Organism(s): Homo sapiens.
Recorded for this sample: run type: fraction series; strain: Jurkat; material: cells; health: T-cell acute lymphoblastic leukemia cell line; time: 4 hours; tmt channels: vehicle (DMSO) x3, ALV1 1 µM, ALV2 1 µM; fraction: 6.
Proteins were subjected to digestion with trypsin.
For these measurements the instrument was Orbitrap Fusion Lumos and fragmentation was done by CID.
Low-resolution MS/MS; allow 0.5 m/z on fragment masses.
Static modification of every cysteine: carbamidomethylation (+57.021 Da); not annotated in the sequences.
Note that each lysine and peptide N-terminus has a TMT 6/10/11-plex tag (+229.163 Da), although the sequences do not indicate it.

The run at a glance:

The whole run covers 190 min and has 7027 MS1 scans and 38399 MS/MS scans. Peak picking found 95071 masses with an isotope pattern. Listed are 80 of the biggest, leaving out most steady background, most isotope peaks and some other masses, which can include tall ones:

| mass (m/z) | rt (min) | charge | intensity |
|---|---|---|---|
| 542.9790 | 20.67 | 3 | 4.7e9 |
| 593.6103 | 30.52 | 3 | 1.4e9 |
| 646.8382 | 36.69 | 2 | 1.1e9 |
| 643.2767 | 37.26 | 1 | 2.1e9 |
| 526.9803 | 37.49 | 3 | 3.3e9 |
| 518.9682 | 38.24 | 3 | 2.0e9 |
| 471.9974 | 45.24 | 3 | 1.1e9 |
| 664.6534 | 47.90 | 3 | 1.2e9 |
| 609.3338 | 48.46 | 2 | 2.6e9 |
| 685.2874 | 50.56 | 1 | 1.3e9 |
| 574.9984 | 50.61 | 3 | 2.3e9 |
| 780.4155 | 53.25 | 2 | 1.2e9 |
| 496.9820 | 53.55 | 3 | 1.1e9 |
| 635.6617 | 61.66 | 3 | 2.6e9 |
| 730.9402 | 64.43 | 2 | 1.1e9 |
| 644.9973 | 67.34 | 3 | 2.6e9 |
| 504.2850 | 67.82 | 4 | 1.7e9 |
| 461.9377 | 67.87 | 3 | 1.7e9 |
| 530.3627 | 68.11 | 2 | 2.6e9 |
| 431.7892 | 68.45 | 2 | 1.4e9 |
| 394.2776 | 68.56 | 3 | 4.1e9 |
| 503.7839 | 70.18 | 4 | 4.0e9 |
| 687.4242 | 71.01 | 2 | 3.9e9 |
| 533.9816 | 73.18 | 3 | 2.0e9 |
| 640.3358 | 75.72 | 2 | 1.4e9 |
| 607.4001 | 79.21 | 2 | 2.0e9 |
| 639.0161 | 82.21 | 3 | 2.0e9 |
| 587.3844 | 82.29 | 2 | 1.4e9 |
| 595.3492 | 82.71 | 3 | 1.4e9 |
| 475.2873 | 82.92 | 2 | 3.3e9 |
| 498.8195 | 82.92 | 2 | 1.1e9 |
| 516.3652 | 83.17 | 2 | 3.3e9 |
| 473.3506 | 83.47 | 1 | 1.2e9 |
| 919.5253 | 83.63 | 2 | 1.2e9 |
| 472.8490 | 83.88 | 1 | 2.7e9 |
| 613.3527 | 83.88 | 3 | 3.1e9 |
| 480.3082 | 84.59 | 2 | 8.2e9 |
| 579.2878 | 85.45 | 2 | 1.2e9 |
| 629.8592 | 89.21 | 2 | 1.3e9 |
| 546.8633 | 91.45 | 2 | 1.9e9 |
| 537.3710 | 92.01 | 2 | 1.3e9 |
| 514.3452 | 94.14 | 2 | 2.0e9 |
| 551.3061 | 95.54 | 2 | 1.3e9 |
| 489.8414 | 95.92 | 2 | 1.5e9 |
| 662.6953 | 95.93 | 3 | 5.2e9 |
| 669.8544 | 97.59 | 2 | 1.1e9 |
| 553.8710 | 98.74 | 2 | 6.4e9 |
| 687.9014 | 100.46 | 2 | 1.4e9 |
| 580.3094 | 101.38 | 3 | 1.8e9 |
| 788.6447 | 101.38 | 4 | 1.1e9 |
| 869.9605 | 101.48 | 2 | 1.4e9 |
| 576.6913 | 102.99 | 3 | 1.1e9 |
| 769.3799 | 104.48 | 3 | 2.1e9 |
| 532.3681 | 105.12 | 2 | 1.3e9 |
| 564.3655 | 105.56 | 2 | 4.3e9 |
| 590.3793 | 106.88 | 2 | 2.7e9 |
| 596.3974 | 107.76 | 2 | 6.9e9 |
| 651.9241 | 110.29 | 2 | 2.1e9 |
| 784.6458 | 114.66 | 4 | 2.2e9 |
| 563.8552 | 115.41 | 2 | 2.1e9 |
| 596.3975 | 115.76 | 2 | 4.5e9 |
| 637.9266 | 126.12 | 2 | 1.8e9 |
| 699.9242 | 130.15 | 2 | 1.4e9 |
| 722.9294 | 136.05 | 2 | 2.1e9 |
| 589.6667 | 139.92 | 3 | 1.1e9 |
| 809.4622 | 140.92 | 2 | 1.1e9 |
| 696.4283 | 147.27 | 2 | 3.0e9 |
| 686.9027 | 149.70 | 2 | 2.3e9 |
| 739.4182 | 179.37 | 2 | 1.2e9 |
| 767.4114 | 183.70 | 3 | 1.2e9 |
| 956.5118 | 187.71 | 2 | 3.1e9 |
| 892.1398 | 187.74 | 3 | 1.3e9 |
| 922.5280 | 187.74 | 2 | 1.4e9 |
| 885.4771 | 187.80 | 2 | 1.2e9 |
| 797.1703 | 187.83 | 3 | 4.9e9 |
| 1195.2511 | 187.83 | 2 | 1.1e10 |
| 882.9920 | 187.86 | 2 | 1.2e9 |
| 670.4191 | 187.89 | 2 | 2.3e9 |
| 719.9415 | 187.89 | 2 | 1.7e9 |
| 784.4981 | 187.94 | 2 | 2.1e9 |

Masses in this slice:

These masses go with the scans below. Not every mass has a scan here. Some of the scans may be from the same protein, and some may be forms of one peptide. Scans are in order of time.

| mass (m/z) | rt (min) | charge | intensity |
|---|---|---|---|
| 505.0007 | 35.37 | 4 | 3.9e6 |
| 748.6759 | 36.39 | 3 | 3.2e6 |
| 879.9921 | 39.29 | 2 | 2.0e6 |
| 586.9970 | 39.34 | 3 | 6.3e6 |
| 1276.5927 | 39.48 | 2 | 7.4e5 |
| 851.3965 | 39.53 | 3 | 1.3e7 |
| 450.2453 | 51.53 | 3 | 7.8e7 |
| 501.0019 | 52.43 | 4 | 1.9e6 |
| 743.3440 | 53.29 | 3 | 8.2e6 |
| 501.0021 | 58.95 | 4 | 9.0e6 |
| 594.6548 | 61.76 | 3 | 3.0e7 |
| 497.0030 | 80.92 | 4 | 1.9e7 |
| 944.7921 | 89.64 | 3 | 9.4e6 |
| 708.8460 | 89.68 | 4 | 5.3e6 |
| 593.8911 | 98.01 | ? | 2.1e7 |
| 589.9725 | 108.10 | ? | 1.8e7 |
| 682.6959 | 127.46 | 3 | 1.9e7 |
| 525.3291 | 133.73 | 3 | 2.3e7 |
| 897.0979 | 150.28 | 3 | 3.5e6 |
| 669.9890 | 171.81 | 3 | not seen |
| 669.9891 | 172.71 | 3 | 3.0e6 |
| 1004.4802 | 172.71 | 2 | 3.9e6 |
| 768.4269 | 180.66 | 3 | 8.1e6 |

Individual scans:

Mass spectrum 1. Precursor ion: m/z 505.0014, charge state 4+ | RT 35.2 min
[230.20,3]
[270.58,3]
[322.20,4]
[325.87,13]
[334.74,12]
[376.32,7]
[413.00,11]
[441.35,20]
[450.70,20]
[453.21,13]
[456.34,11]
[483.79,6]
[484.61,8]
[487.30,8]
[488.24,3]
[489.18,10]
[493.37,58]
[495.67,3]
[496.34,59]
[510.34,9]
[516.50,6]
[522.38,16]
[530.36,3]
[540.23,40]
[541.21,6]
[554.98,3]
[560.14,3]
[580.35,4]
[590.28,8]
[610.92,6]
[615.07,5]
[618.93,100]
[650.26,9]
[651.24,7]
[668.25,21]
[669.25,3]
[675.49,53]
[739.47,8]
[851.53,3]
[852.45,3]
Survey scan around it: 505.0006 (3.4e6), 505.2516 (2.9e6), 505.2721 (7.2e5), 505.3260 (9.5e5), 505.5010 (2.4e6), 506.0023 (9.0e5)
Explained peaks: 322.20 = y2 +M[Oxidation]R; 453.21 = y3 +M; 540.23 = y4 +S; 270.58 = y4(2+); 668.25 = y5 +Q; 334.74 = y5(2+); 489.18 = b7(2+); 554.98 = b8(2+) +M; 590.28 = b9(2+) +A; 618.93 = b10(2+) +G; 413.00 = b10(3+); 675.49 = b11(2+) +L; 450.70 = b11(3+); 739.47 = b12(2+) +Q; 493.37 = b12(3+); 650.26 = y5-H2O; 522.38 = b13(3+) or y4-H2O; 541.21 = y4 M+1; 669.25 = y5 M+1
Peptide matches:
- VLHHM[Oxidation]GGMAGLQSMM[Oxidation]R	70%
- VLHHM[Oxidation]GGMAGLQSM[Oxidation]MR	15%
- VLHHMGGM[Oxidation]AGLQSMM[Oxidation]R	10%

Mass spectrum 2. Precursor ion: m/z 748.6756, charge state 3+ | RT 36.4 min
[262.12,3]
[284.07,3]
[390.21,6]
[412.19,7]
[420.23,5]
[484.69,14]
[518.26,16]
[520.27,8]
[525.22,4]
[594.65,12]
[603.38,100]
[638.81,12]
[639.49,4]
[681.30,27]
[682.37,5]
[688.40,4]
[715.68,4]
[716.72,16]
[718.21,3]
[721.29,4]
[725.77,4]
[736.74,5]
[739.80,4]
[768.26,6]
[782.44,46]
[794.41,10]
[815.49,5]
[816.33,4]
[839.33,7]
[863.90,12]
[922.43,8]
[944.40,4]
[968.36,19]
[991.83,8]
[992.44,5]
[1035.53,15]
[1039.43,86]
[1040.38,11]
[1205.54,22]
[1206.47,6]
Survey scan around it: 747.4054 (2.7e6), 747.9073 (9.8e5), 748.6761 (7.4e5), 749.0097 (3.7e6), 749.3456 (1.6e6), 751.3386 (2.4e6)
Explained peaks: 262.12 = y2 +SR; 390.21 = y3 +Q; 518.26 = y4 +Q; 681.30 = y5 +Y; 794.41 = y6 +L; 922.43 = y7 +Q; 1205.54 = y10 +PGE; 603.38 = y10(2+); 638.81 = y11(2+) +A; 768.26 = b4; 839.33 = b5 +A; 968.36 = b6 +E; 484.69 = b6(2+); 1039.43 = b7 +A; 725.77 = b11(2+); 782.44 = b12(2+) +L; 863.90 = b13(2+) +Y; 991.83 = b15(2+) +QQ; 1035.53 = b16(2+) +S; 716.72 = b11-H2O(2+); 594.65 = y10-H2O(2+) or y10-NH3(2+); 682.37 = y5 M+1; 1040.38 = b7 M+1; 1206.47 = y10 M+1
Peptide matches:
- M[Oxidation]M[Oxidation]EDAEAPGEQLYQQSR	99%

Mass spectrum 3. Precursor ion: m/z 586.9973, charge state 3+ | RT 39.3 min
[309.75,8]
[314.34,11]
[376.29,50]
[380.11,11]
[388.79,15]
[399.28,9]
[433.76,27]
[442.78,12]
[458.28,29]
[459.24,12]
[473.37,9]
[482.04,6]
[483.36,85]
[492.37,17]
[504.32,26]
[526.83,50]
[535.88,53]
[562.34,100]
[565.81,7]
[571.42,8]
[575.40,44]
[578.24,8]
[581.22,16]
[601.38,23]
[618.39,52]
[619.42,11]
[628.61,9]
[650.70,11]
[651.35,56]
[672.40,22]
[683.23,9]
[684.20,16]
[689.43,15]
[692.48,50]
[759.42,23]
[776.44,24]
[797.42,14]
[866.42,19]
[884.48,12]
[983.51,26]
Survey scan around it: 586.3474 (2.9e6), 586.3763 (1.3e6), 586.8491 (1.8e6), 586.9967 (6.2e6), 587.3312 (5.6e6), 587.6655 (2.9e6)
Explained peaks: 376.29 = y1 +K; 504.32 = y2 +Q; 618.39 = y3 +N; 309.75 = y3(2+); 689.43 = y4 +A; 776.44 = y5 +S; 388.79 = y5(2+); 482.04 = y7(2+) +SV; 684.20 = b4; 797.42 = b5 +L; 884.48 = b6 +S; 442.78 = b6(2+); 983.51 = b7 +V; 492.37 = b7(2+); 535.88 = b8(2+) +S; 571.42 = b9(2+) +A; 628.61 = b10(2+) +N; 692.48 = b11(2+) +Q; 601.38 = y3-NH3; 672.40 = y4-NH3; 759.42 = y5-NH3; 866.42 = b6-H2O; 433.76 = b6-H2O(2+); 483.36 = b7-H2O(2+); 526.83 = b8-H2O(2+); 562.34 = b9-H2O(2+); 581.22 = parent-H2O(3+); 619.42 = y3 M+1
Peptide matches:
- NPNELSVSANQK	98%

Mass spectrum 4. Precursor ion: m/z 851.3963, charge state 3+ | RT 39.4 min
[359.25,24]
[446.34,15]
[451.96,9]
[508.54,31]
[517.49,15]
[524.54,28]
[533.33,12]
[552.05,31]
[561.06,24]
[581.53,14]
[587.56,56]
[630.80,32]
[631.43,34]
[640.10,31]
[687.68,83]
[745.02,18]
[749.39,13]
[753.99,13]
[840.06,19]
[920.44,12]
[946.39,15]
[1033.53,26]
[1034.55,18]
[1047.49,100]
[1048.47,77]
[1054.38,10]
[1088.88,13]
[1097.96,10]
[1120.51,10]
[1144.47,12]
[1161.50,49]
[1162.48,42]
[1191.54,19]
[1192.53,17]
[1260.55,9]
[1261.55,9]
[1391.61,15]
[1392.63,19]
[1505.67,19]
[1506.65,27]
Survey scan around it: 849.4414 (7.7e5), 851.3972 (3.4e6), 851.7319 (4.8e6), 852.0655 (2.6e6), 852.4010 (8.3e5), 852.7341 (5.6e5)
Explained peaks: 446.34 = y4; 533.33 = y5 +S; 749.39 = y7 +SE; 1047.49 = y10 +PSN; 524.54 = y10(2+); 1161.50 = y11 +N; 581.53 = y11(2+); 920.44 = b6; 1033.53 = b7 +L; 517.49 = b7(2+); 1120.51 = b8 +S; 1191.54 = b9 +A; 640.10 = b10(2+) +S; 1391.61 = b11 +L; 1505.67 = b12 +N; 946.39 = b16(2+); 1054.38 = b18(2+) +ES; 1144.47 = y11-NH3; 1260.55 = b10-H2O; 687.68 = b11-H2O(2+); 359.25 = y3 or b1; 1097.96 = y21(2+) or b19(2+); 1034.55 = b7 M+1; 1048.47 = y10 M+1; 1162.48 = y11 M+1; 1192.53 = b9 M+1
Peptide matches:
- ECDQGTLSASLNPSNSESSPSR	90%

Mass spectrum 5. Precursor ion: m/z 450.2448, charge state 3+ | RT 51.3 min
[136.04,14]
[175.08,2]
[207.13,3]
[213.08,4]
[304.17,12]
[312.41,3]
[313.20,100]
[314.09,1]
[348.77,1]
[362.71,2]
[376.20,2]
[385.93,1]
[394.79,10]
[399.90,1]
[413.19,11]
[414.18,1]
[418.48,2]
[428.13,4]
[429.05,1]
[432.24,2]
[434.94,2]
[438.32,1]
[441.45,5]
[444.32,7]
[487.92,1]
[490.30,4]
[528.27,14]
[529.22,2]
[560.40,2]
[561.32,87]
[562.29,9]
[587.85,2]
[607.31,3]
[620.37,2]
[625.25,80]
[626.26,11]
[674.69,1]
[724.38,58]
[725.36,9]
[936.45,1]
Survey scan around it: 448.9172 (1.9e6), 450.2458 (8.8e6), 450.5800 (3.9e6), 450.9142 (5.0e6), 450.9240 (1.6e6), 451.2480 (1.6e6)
Explained peaks: 175.08 = y1 +R; 413.19 = y3 +TH; 207.13 = y3(2+); 528.27 = y4 +D; 625.25 = y5 +P; 313.20 = y5(2+); 394.79 = y6(2+) +Y; 490.30 = b2 +LF; 561.32 = b3 +A; 724.38 = b4 +Y; 362.71 = b4(2+); 936.45 = b6 +PD; 607.31 = y5-H2O; 304.17 = y5-H2O(2+); 444.32 = parent-H2O(3+); 136.04 = immonium Y; 414.18 = y3 M+1; 529.22 = y4 M+1; 562.29 = b3 M+1; 626.26 = y5 M+1; 725.36 = b4 M+1
Peptide matches:
- LFAYPDTHR	99%

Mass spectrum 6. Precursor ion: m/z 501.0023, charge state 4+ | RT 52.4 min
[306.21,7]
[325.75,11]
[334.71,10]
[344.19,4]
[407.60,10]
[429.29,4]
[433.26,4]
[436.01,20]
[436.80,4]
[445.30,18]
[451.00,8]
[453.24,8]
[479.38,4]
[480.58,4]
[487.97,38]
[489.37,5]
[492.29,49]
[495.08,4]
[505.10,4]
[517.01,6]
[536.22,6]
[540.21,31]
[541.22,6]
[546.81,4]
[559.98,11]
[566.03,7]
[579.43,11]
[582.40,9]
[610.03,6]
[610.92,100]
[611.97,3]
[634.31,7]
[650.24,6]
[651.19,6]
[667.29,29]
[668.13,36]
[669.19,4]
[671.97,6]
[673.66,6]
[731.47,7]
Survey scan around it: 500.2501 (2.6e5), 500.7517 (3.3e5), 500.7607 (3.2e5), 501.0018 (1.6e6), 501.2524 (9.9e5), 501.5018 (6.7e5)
Explained peaks: 306.21 = y2 +MR; 453.24 = y3 +M[Oxidation]; 540.21 = y4 +S; 334.71 = y5(2+) +Q; 579.43 = b3 +VLH; 546.81 = b8(2+); 582.40 = b9(2+) +A; 610.92 = b10(2+) +G; 407.60 = b10(3+); 667.29 = b11(2+) +L; 445.30 = b11(3+); 731.47 = b12(2+) +Q; 487.97 = b12(3+); 541.22 = y4 M+1
Peptide matches:
- VLHHMGGMAGLQSM[Oxidation]MR	65%
- VLHHMGGMAGLQSMM[Oxidation]R	30%

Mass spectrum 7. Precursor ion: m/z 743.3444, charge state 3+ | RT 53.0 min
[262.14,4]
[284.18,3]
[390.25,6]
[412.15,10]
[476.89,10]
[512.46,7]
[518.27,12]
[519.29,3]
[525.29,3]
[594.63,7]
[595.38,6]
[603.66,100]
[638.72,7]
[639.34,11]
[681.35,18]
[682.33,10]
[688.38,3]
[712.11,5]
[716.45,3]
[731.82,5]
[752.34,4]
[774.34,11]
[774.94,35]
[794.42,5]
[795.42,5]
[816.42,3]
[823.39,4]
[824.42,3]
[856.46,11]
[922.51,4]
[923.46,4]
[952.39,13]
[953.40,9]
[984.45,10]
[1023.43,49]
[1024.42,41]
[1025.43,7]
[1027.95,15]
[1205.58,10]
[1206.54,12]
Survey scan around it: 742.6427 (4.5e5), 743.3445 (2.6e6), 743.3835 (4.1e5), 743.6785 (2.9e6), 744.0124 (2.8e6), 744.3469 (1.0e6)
Compared with scan 2, the neutral mass is about 15.99 Da lighter. Recurring here: that scan's y3, y4, y5, y6, y7, y10, y10(2+) and y11(2+). Moved by the same mass, divided by the ion's charge: scan 2's b4 to 752.34, b5 to 823.39, b6 to 952.39, b6(2+) to 476.89, b7 to 1023.43.
Explained peaks: 262.14 = y2 +SR; 390.25 = y3 +Q; 518.27 = y4 +Q; 681.35 = y5 +Y; 794.42 = y6 +L; 922.51 = y7 +Q; 1205.58 = y10 +PGE; 603.66 = y10(2+); 638.72 = y11(2+) +A; 752.34 = b4; 823.39 = b5 +A; 412.15 = b5(2+); 952.39 = b6 +E; 476.89 = b6(2+); 1023.43 = b7 +A; 774.34 = b12(2+); 1027.95 = b16(2+); 519.29 = y4 M+1; 682.33 = y5 M+1; 824.42 = b5 M+1; 953.40 = b6 M+1
Peptide matches:
- M[Oxidation]MEDAEAPGEQLYQQSR	55%
- MM[Oxidation]EDAEAPGEQLYQQSR	40%

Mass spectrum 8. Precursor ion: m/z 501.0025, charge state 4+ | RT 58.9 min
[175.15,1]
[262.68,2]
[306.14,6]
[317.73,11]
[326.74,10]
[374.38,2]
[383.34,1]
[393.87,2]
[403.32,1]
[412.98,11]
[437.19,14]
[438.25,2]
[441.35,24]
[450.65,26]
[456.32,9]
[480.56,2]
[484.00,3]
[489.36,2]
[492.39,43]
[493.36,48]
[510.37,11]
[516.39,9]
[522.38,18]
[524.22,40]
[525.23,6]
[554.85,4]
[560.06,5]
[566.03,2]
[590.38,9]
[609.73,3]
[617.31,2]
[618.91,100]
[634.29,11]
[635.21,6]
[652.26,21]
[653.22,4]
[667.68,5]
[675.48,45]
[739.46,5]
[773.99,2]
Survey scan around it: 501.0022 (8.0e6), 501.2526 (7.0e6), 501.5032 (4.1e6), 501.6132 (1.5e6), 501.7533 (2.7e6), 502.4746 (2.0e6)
Explained peaks: 306.14 = y2 +MR; 437.19 = y3 +M; 524.22 = y4 +S; 652.26 = y5 +Q; 326.74 = y5(2+); 489.36 = b7(2+); 554.85 = b8(2+) +M; 590.38 = b9(2+) +A; 618.91 = b10(2+) +G; 412.98 = b10(3+); 675.48 = b11(2+) +L; 450.65 = b11(3+); 739.46 = b12(2+) +Q; 493.36 = b12(3+); 522.38 = b13(3+) +S; 634.29 = y5-H2O or y12-H2O(2+); 438.25 = y3 M+1; 525.23 = y4 M+1; 653.22 = y5 M+1
Peptide matches:
- VLHHM[Oxidation]GGMAGLQSMMR	80%
- VLHHMGGM[Oxidation]AGLQSMMR	20%

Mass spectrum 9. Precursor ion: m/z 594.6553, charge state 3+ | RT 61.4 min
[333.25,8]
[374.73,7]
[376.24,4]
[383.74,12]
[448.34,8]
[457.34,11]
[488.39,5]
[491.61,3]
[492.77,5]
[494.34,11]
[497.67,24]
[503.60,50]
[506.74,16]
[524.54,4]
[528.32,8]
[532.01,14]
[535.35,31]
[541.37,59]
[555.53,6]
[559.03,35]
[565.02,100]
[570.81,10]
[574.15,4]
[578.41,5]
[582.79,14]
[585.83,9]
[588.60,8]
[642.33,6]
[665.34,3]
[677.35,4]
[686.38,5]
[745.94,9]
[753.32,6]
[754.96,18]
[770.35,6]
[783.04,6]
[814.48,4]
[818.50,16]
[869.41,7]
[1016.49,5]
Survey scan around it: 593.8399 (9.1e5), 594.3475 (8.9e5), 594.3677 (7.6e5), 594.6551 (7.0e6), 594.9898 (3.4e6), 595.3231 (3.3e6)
Explained peaks: 642.33 = y7; 770.35 = y8 +Q; 869.41 = y9 +V; 1016.49 = y10 +F; 559.03 = y11(2+) +T; 528.32 = b3 +NAI; 665.34 = b4 +H; 333.25 = b4(2+); 383.74 = b5(2+) +T; 457.34 = b6(2+) +F; 506.74 = b7(2+) +V; 570.81 = b8(2+) +Q; 686.38 = b11(2+) +SGS; 754.96 = b12(2+) +H; 503.60 = b12(3+); 541.37 = b13(3+) +L; 565.02 = b14(3+) +A; 753.32 = y8-NH3; 677.35 = b11-H2O(2+); 745.94 = b12-H2O(2+); 588.60 = parent-H2O(3+)
Peptide matches:
- NAIHTFVQSGSHLAA	99%

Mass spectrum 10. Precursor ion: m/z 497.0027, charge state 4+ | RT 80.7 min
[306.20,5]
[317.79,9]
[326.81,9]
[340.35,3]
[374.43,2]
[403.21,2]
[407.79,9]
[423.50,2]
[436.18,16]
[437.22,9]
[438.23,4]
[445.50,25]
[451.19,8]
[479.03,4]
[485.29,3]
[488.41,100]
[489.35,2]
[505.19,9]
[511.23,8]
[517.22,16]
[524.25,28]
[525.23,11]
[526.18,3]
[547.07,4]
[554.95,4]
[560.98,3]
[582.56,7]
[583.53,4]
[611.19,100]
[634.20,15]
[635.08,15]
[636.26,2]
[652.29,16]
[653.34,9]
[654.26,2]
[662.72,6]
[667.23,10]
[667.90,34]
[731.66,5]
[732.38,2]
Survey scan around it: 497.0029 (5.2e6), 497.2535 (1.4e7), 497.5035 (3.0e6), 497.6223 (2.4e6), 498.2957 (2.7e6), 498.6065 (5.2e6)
Explained peaks: 306.20 = y2 +MR; 524.25 = y4 +SM; 652.29 = y5 +Q; 326.81 = y5(2+); 582.56 = b9(2+); 611.19 = b10(2+) +G; 407.79 = b10(3+); 667.23 = b11(2+) +L; 445.50 = b11(3+); 488.41 = b12(3+) +Q; 517.22 = b13(3+) +S; 634.20 = y5-H2O; 525.23 = y4 M+1; 653.34 = y5 M+1
Peptide matches:
- VLHHMGGMAGLQSMMR	95%

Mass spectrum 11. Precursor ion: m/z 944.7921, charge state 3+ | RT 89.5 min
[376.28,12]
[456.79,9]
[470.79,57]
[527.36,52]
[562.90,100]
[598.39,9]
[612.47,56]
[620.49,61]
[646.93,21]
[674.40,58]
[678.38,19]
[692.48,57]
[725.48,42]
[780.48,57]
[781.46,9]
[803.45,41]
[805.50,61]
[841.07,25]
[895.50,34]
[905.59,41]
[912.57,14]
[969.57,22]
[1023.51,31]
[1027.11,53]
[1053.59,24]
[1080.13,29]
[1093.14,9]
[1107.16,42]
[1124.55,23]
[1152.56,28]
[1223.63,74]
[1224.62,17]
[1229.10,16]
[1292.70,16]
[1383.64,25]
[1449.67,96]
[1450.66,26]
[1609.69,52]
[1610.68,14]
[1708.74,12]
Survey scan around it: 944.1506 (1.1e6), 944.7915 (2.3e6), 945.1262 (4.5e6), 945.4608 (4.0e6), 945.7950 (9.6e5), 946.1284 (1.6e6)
Explained peaks: 376.28 = y1 +K; 620.49 = y3 +PF; 780.48 = y4 +C; 895.50 = y5 +D; 1023.51 = y6 +Q; 1152.56 = y7 +E; 1449.67 = y10 +PEA; 725.48 = y10(2+); 1609.69 = y11 +C; 1708.74 = y12 +V; 1080.13 = y16(2+); 674.40 = b4; 803.45 = b5 +E; 470.79 = b6(2+) +H; 1053.59 = b7 +L; 527.36 = b7(2+); 1124.55 = b8 +A; 562.90 = b8(2+); 1383.64 = b10 +VC; 692.48 = b10(2+); 841.07 = b13(2+) +PEA; 905.59 = b14(2+) +E; 969.57 = b15(2+) +Q; 1027.11 = b16(2+) +D; 1107.16 = b17(2+) +C; 1229.10 = b19(2+) +PF; 912.57 = a6; 612.47 = b9(2+) or y8(2+); 805.50 = y11(2+) or b12(2+); 1223.63 = y8 or b9; 781.46 = y4 M+1; 1450.66 = y10 M+1; 1610.68 = y11 M+1
Peptide matches:
- TEVDEHLAVCPEAEQDCPFK	99%

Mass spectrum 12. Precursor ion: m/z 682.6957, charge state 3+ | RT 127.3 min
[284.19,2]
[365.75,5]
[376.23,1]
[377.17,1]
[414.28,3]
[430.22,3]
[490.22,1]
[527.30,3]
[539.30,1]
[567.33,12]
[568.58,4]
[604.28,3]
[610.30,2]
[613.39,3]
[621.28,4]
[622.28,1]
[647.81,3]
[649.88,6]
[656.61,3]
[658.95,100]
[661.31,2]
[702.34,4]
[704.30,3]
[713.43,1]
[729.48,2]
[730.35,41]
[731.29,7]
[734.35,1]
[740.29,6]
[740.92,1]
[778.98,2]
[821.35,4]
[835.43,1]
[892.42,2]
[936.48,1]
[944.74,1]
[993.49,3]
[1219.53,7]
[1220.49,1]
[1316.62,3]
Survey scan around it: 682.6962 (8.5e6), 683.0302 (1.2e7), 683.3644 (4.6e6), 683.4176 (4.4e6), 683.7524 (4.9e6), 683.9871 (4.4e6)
Explained peaks: 377.17 = y3 +MAR; 490.22 = y4 +L; 621.28 = y5 +M; 734.35 = y6 +I; 821.35 = y7 +S; 892.42 = y8 +A; 993.49 = y9 +T; 1219.53 = y11 +PE; 1316.62 = y12 +P; 658.95 = y12(2+); 740.29 = y13(2+) +Y; 430.22 = b2 +SI; 567.33 = b3 +H; 730.35 = b4 +Y; 365.75 = b4(2+); 414.28 = b5(2+) +P; 527.30 = b7(2+) +PE; 613.39 = b9(2+) +TA; 778.98 = b12(2+) +SIM; 649.88 = y12-H2O(2+); 647.81 = b10-H2O(2+); 704.30 = b11-H2O(2+); 702.34 = a4; 622.28 = y5 M+1; 1220.49 = y11 M+1
Peptide matches:
- SIHYPPETASIMLMAR	99%

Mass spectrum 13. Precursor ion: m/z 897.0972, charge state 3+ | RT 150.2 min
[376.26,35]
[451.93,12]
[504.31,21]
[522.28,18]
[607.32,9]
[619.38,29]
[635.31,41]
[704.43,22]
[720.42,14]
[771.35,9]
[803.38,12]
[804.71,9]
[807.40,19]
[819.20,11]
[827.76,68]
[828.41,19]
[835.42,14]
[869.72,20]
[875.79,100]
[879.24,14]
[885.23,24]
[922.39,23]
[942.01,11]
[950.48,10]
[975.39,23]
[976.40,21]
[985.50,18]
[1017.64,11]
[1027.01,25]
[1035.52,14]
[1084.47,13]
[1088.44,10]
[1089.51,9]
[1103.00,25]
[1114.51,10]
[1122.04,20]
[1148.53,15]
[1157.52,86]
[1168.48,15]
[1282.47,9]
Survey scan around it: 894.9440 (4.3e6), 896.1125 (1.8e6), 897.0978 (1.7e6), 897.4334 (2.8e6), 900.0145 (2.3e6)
Explained peaks: 376.26 = y1 +K; 504.31 = y3 +GA; 619.38 = y4 +D; 720.42 = y5 +T; 807.40 = y6 +S; 922.39 = y7 +D; 1035.52 = y8 +L; 835.42 = b5; 950.48 = b6 +D; 1168.48 = b8 +SM; 1282.47 = b9 +N; 827.76 = b12(2+) +DQE; 942.01 = b14(2+) +LD; 985.50 = b15(2+) +S; 1122.04 = b18(2+) +TDG; 1157.52 = b19(2+) +A; 1027.01 = b16-H2O(2+); 1084.47 = b17-H2O(2+); 1148.53 = b19-H2O(2+); 704.43 = b4 or y11(2+)
Peptide matches:
- LM[Oxidation]TIMDSMNDQELDSTDGAK	90%
- LMTIM[Oxidation]DSMNDQELDSTDGAK	10%

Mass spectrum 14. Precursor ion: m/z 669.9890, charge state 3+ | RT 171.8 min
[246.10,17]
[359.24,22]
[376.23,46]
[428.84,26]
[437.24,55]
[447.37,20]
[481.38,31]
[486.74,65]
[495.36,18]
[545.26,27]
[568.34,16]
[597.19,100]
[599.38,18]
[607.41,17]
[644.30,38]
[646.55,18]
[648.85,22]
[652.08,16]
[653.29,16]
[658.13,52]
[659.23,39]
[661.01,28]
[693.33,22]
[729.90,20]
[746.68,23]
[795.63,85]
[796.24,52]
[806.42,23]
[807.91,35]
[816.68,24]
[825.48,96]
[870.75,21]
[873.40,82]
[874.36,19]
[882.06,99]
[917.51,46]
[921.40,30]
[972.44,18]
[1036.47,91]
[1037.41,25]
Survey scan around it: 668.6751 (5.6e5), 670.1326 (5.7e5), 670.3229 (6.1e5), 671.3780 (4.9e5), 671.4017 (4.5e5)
Explained peaks: 246.10 = y2 +AR; 359.24 = y3 +L; 545.26 = y4 +W; 806.42 = y6 +FN; 921.40 = y7 +D; 1036.47 = y8 +D; 568.34 = y9(2+) +V; 644.30 = b3 +NNW; 873.40 = b5 +ND; 972.44 = b6 +V; 825.48 = b11(2+); 882.06 = b12(2+) +L; 917.51 = b13(2+) +A; 874.36 = b5 M+1; 1037.41 = y8 M+1
Peptide matches:
- NNWNDVDDFNWLAR	99%

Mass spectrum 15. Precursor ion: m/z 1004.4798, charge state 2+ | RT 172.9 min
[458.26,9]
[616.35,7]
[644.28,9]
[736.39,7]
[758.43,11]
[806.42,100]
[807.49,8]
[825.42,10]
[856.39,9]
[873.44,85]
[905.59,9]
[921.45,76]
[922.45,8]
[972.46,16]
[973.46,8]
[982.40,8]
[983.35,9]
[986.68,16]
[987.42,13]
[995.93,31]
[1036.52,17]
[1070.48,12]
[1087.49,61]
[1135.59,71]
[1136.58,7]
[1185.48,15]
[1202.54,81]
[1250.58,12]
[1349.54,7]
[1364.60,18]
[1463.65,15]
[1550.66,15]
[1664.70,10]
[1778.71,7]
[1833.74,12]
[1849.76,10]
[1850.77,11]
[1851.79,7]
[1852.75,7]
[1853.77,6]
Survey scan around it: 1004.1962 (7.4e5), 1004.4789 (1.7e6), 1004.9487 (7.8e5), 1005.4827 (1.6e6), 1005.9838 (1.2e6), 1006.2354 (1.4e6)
Same neutral mass as scan 14, at another charge. The peaks in common include scan 14's b3, b5, b6, y6, y7 and y8.
Explained peaks: 806.42 = y6; 921.45 = y7 +D; 1036.52 = y8 +D; 1135.59 = y9 +V; 1250.58 = y10 +D; 1364.60 = y11 +N; 1550.66 = y12 +W; 1664.70 = y13 +N; 458.26 = b2 +NN; 644.28 = b3 +W; 758.43 = b4 +N; 873.44 = b5 +D; 972.46 = b6 +V; 1087.49 = b7 +D; 1202.54 = b8 +D; 1349.54 = b9 +F; 1463.65 = b10 +N; 1833.74 = b13 +WLA; 856.39 = b5-NH3; 1070.48 = b7-NH3; 1185.48 = b8-NH3; 616.35 = a3; 995.93 = parent-H2O(2+); 807.49 = y6 M+1; 922.45 = y7 M+1; 973.46 = b6 M+1; 1136.58 = y9 M+1
Peptide matches:
- NNWNDVDDFNWLAR	99%

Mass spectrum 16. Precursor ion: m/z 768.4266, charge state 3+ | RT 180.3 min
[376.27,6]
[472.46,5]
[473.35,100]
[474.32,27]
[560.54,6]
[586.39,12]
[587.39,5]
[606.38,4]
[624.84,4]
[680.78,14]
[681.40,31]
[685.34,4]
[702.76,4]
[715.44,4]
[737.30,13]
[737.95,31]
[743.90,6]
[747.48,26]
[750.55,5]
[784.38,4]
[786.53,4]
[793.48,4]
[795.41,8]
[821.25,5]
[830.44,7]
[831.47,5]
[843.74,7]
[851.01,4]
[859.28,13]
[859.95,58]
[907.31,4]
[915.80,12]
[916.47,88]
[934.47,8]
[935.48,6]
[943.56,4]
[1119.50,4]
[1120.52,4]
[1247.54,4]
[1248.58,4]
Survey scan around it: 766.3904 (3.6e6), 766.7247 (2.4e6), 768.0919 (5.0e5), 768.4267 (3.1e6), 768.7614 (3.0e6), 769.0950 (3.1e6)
Explained peaks: 376.27 = y1 +K; 473.35 = y2 +P; 586.39 = y3 +L; 715.44 = y4 +E; 830.44 = y5 +D; 943.56 = y6 +L; 472.46 = y6(2+); 685.34 = y10(2+); 821.25 = b5; 934.47 = b6 +L; 1119.50 = b8 +NA; 1247.54 = b9 +Q; 680.78 = b10(2+) +L; 737.30 = b11(2+) +L; 859.28 = b13(2+) +DE; 915.80 = b14(2+) +L; 474.32 = y2 M+1; 587.39 = y3 M+1; 831.47 = y5 M+1; 935.48 = b6 M+1
Peptide matches:
- NNYEALNAQLLDELPK	99%

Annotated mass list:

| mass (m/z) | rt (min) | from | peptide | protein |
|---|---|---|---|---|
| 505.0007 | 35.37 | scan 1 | VLHHM[Oxidation]GGMAGLQSMM[Oxidation]R (site uncertain) | SRP54 |
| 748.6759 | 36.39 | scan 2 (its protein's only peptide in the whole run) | M[Oxidation]M[Oxidation]EDAEAPGEQLYQQSR | C19orf25 (rests on one peptide) |
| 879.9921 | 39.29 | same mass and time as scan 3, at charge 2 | NPNELSVSANQK | DNMBP |
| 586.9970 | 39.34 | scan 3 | NPNELSVSANQK | DNMBP |
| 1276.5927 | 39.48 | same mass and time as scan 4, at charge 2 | ECDQGTLSASLNPSNSESSPSR | DNMBP |
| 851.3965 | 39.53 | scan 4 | ECDQGTLSASLNPSNSESSPSR | DNMBP |
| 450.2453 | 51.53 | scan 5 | LFAYPDTHR | CAT |
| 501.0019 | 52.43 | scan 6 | VLHHMGGMAGLQSM[Oxidation]MR (site uncertain) | SRP54 |
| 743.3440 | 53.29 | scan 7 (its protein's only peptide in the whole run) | M[Oxidation]MEDAEAPGEQLYQQSR (site uncertain) | C19orf25 (rests on one peptide) |
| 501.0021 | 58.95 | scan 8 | VLHHM[Oxidation]GGMAGLQSMMR (site uncertain) | SRP54 |
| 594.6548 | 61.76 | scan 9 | NAIHTFVQSGSHLAA | CAT |
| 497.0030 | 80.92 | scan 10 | VLHHMGGMAGLQSMMR | SRP54 |
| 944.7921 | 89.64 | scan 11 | TEVDEHLAVCPEAEQDCPFK | TRAF5 |
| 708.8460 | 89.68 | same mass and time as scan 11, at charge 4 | TEVDEHLAVCPEAEQDCPFK | TRAF5 |
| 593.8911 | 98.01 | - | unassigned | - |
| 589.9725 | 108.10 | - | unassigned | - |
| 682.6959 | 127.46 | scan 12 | SIHYPPETASIMLMAR | SMYD5 |
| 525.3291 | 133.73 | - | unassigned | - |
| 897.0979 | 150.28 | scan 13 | LM[Oxidation]TIMDSMNDQELDSTDGAK (site uncertain) | SRP54 |
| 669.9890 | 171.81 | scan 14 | NNWNDVDDFNWLAR | TBCC |
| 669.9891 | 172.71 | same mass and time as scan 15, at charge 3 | NNWNDVDDFNWLAR | TBCC |
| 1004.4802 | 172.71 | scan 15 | NNWNDVDDFNWLAR | TBCC |
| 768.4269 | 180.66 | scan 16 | NNYEALNAQLLDELPK | DNMBP |

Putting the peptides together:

- Scans 1, 6, 8, 10 and 13: 2 peptides of Signal recognition particle subunit SRP54 (SRP54, P61011). These scans cover residues 375-394 and 470-485 of its 504 residues.
- Scans 3, 4 and 16: 3 peptides of Dynamin-binding protein (DNMBP, Q6XZF7). These scans cover residues 1155-1170, 1412-1433 and 1528-1539 of its 1577 residues.
- Scans 5 and 9: 2 peptides of Catalase (CAT, P04040). These scans cover residues 355-363 and 507-521 of its 527 residues.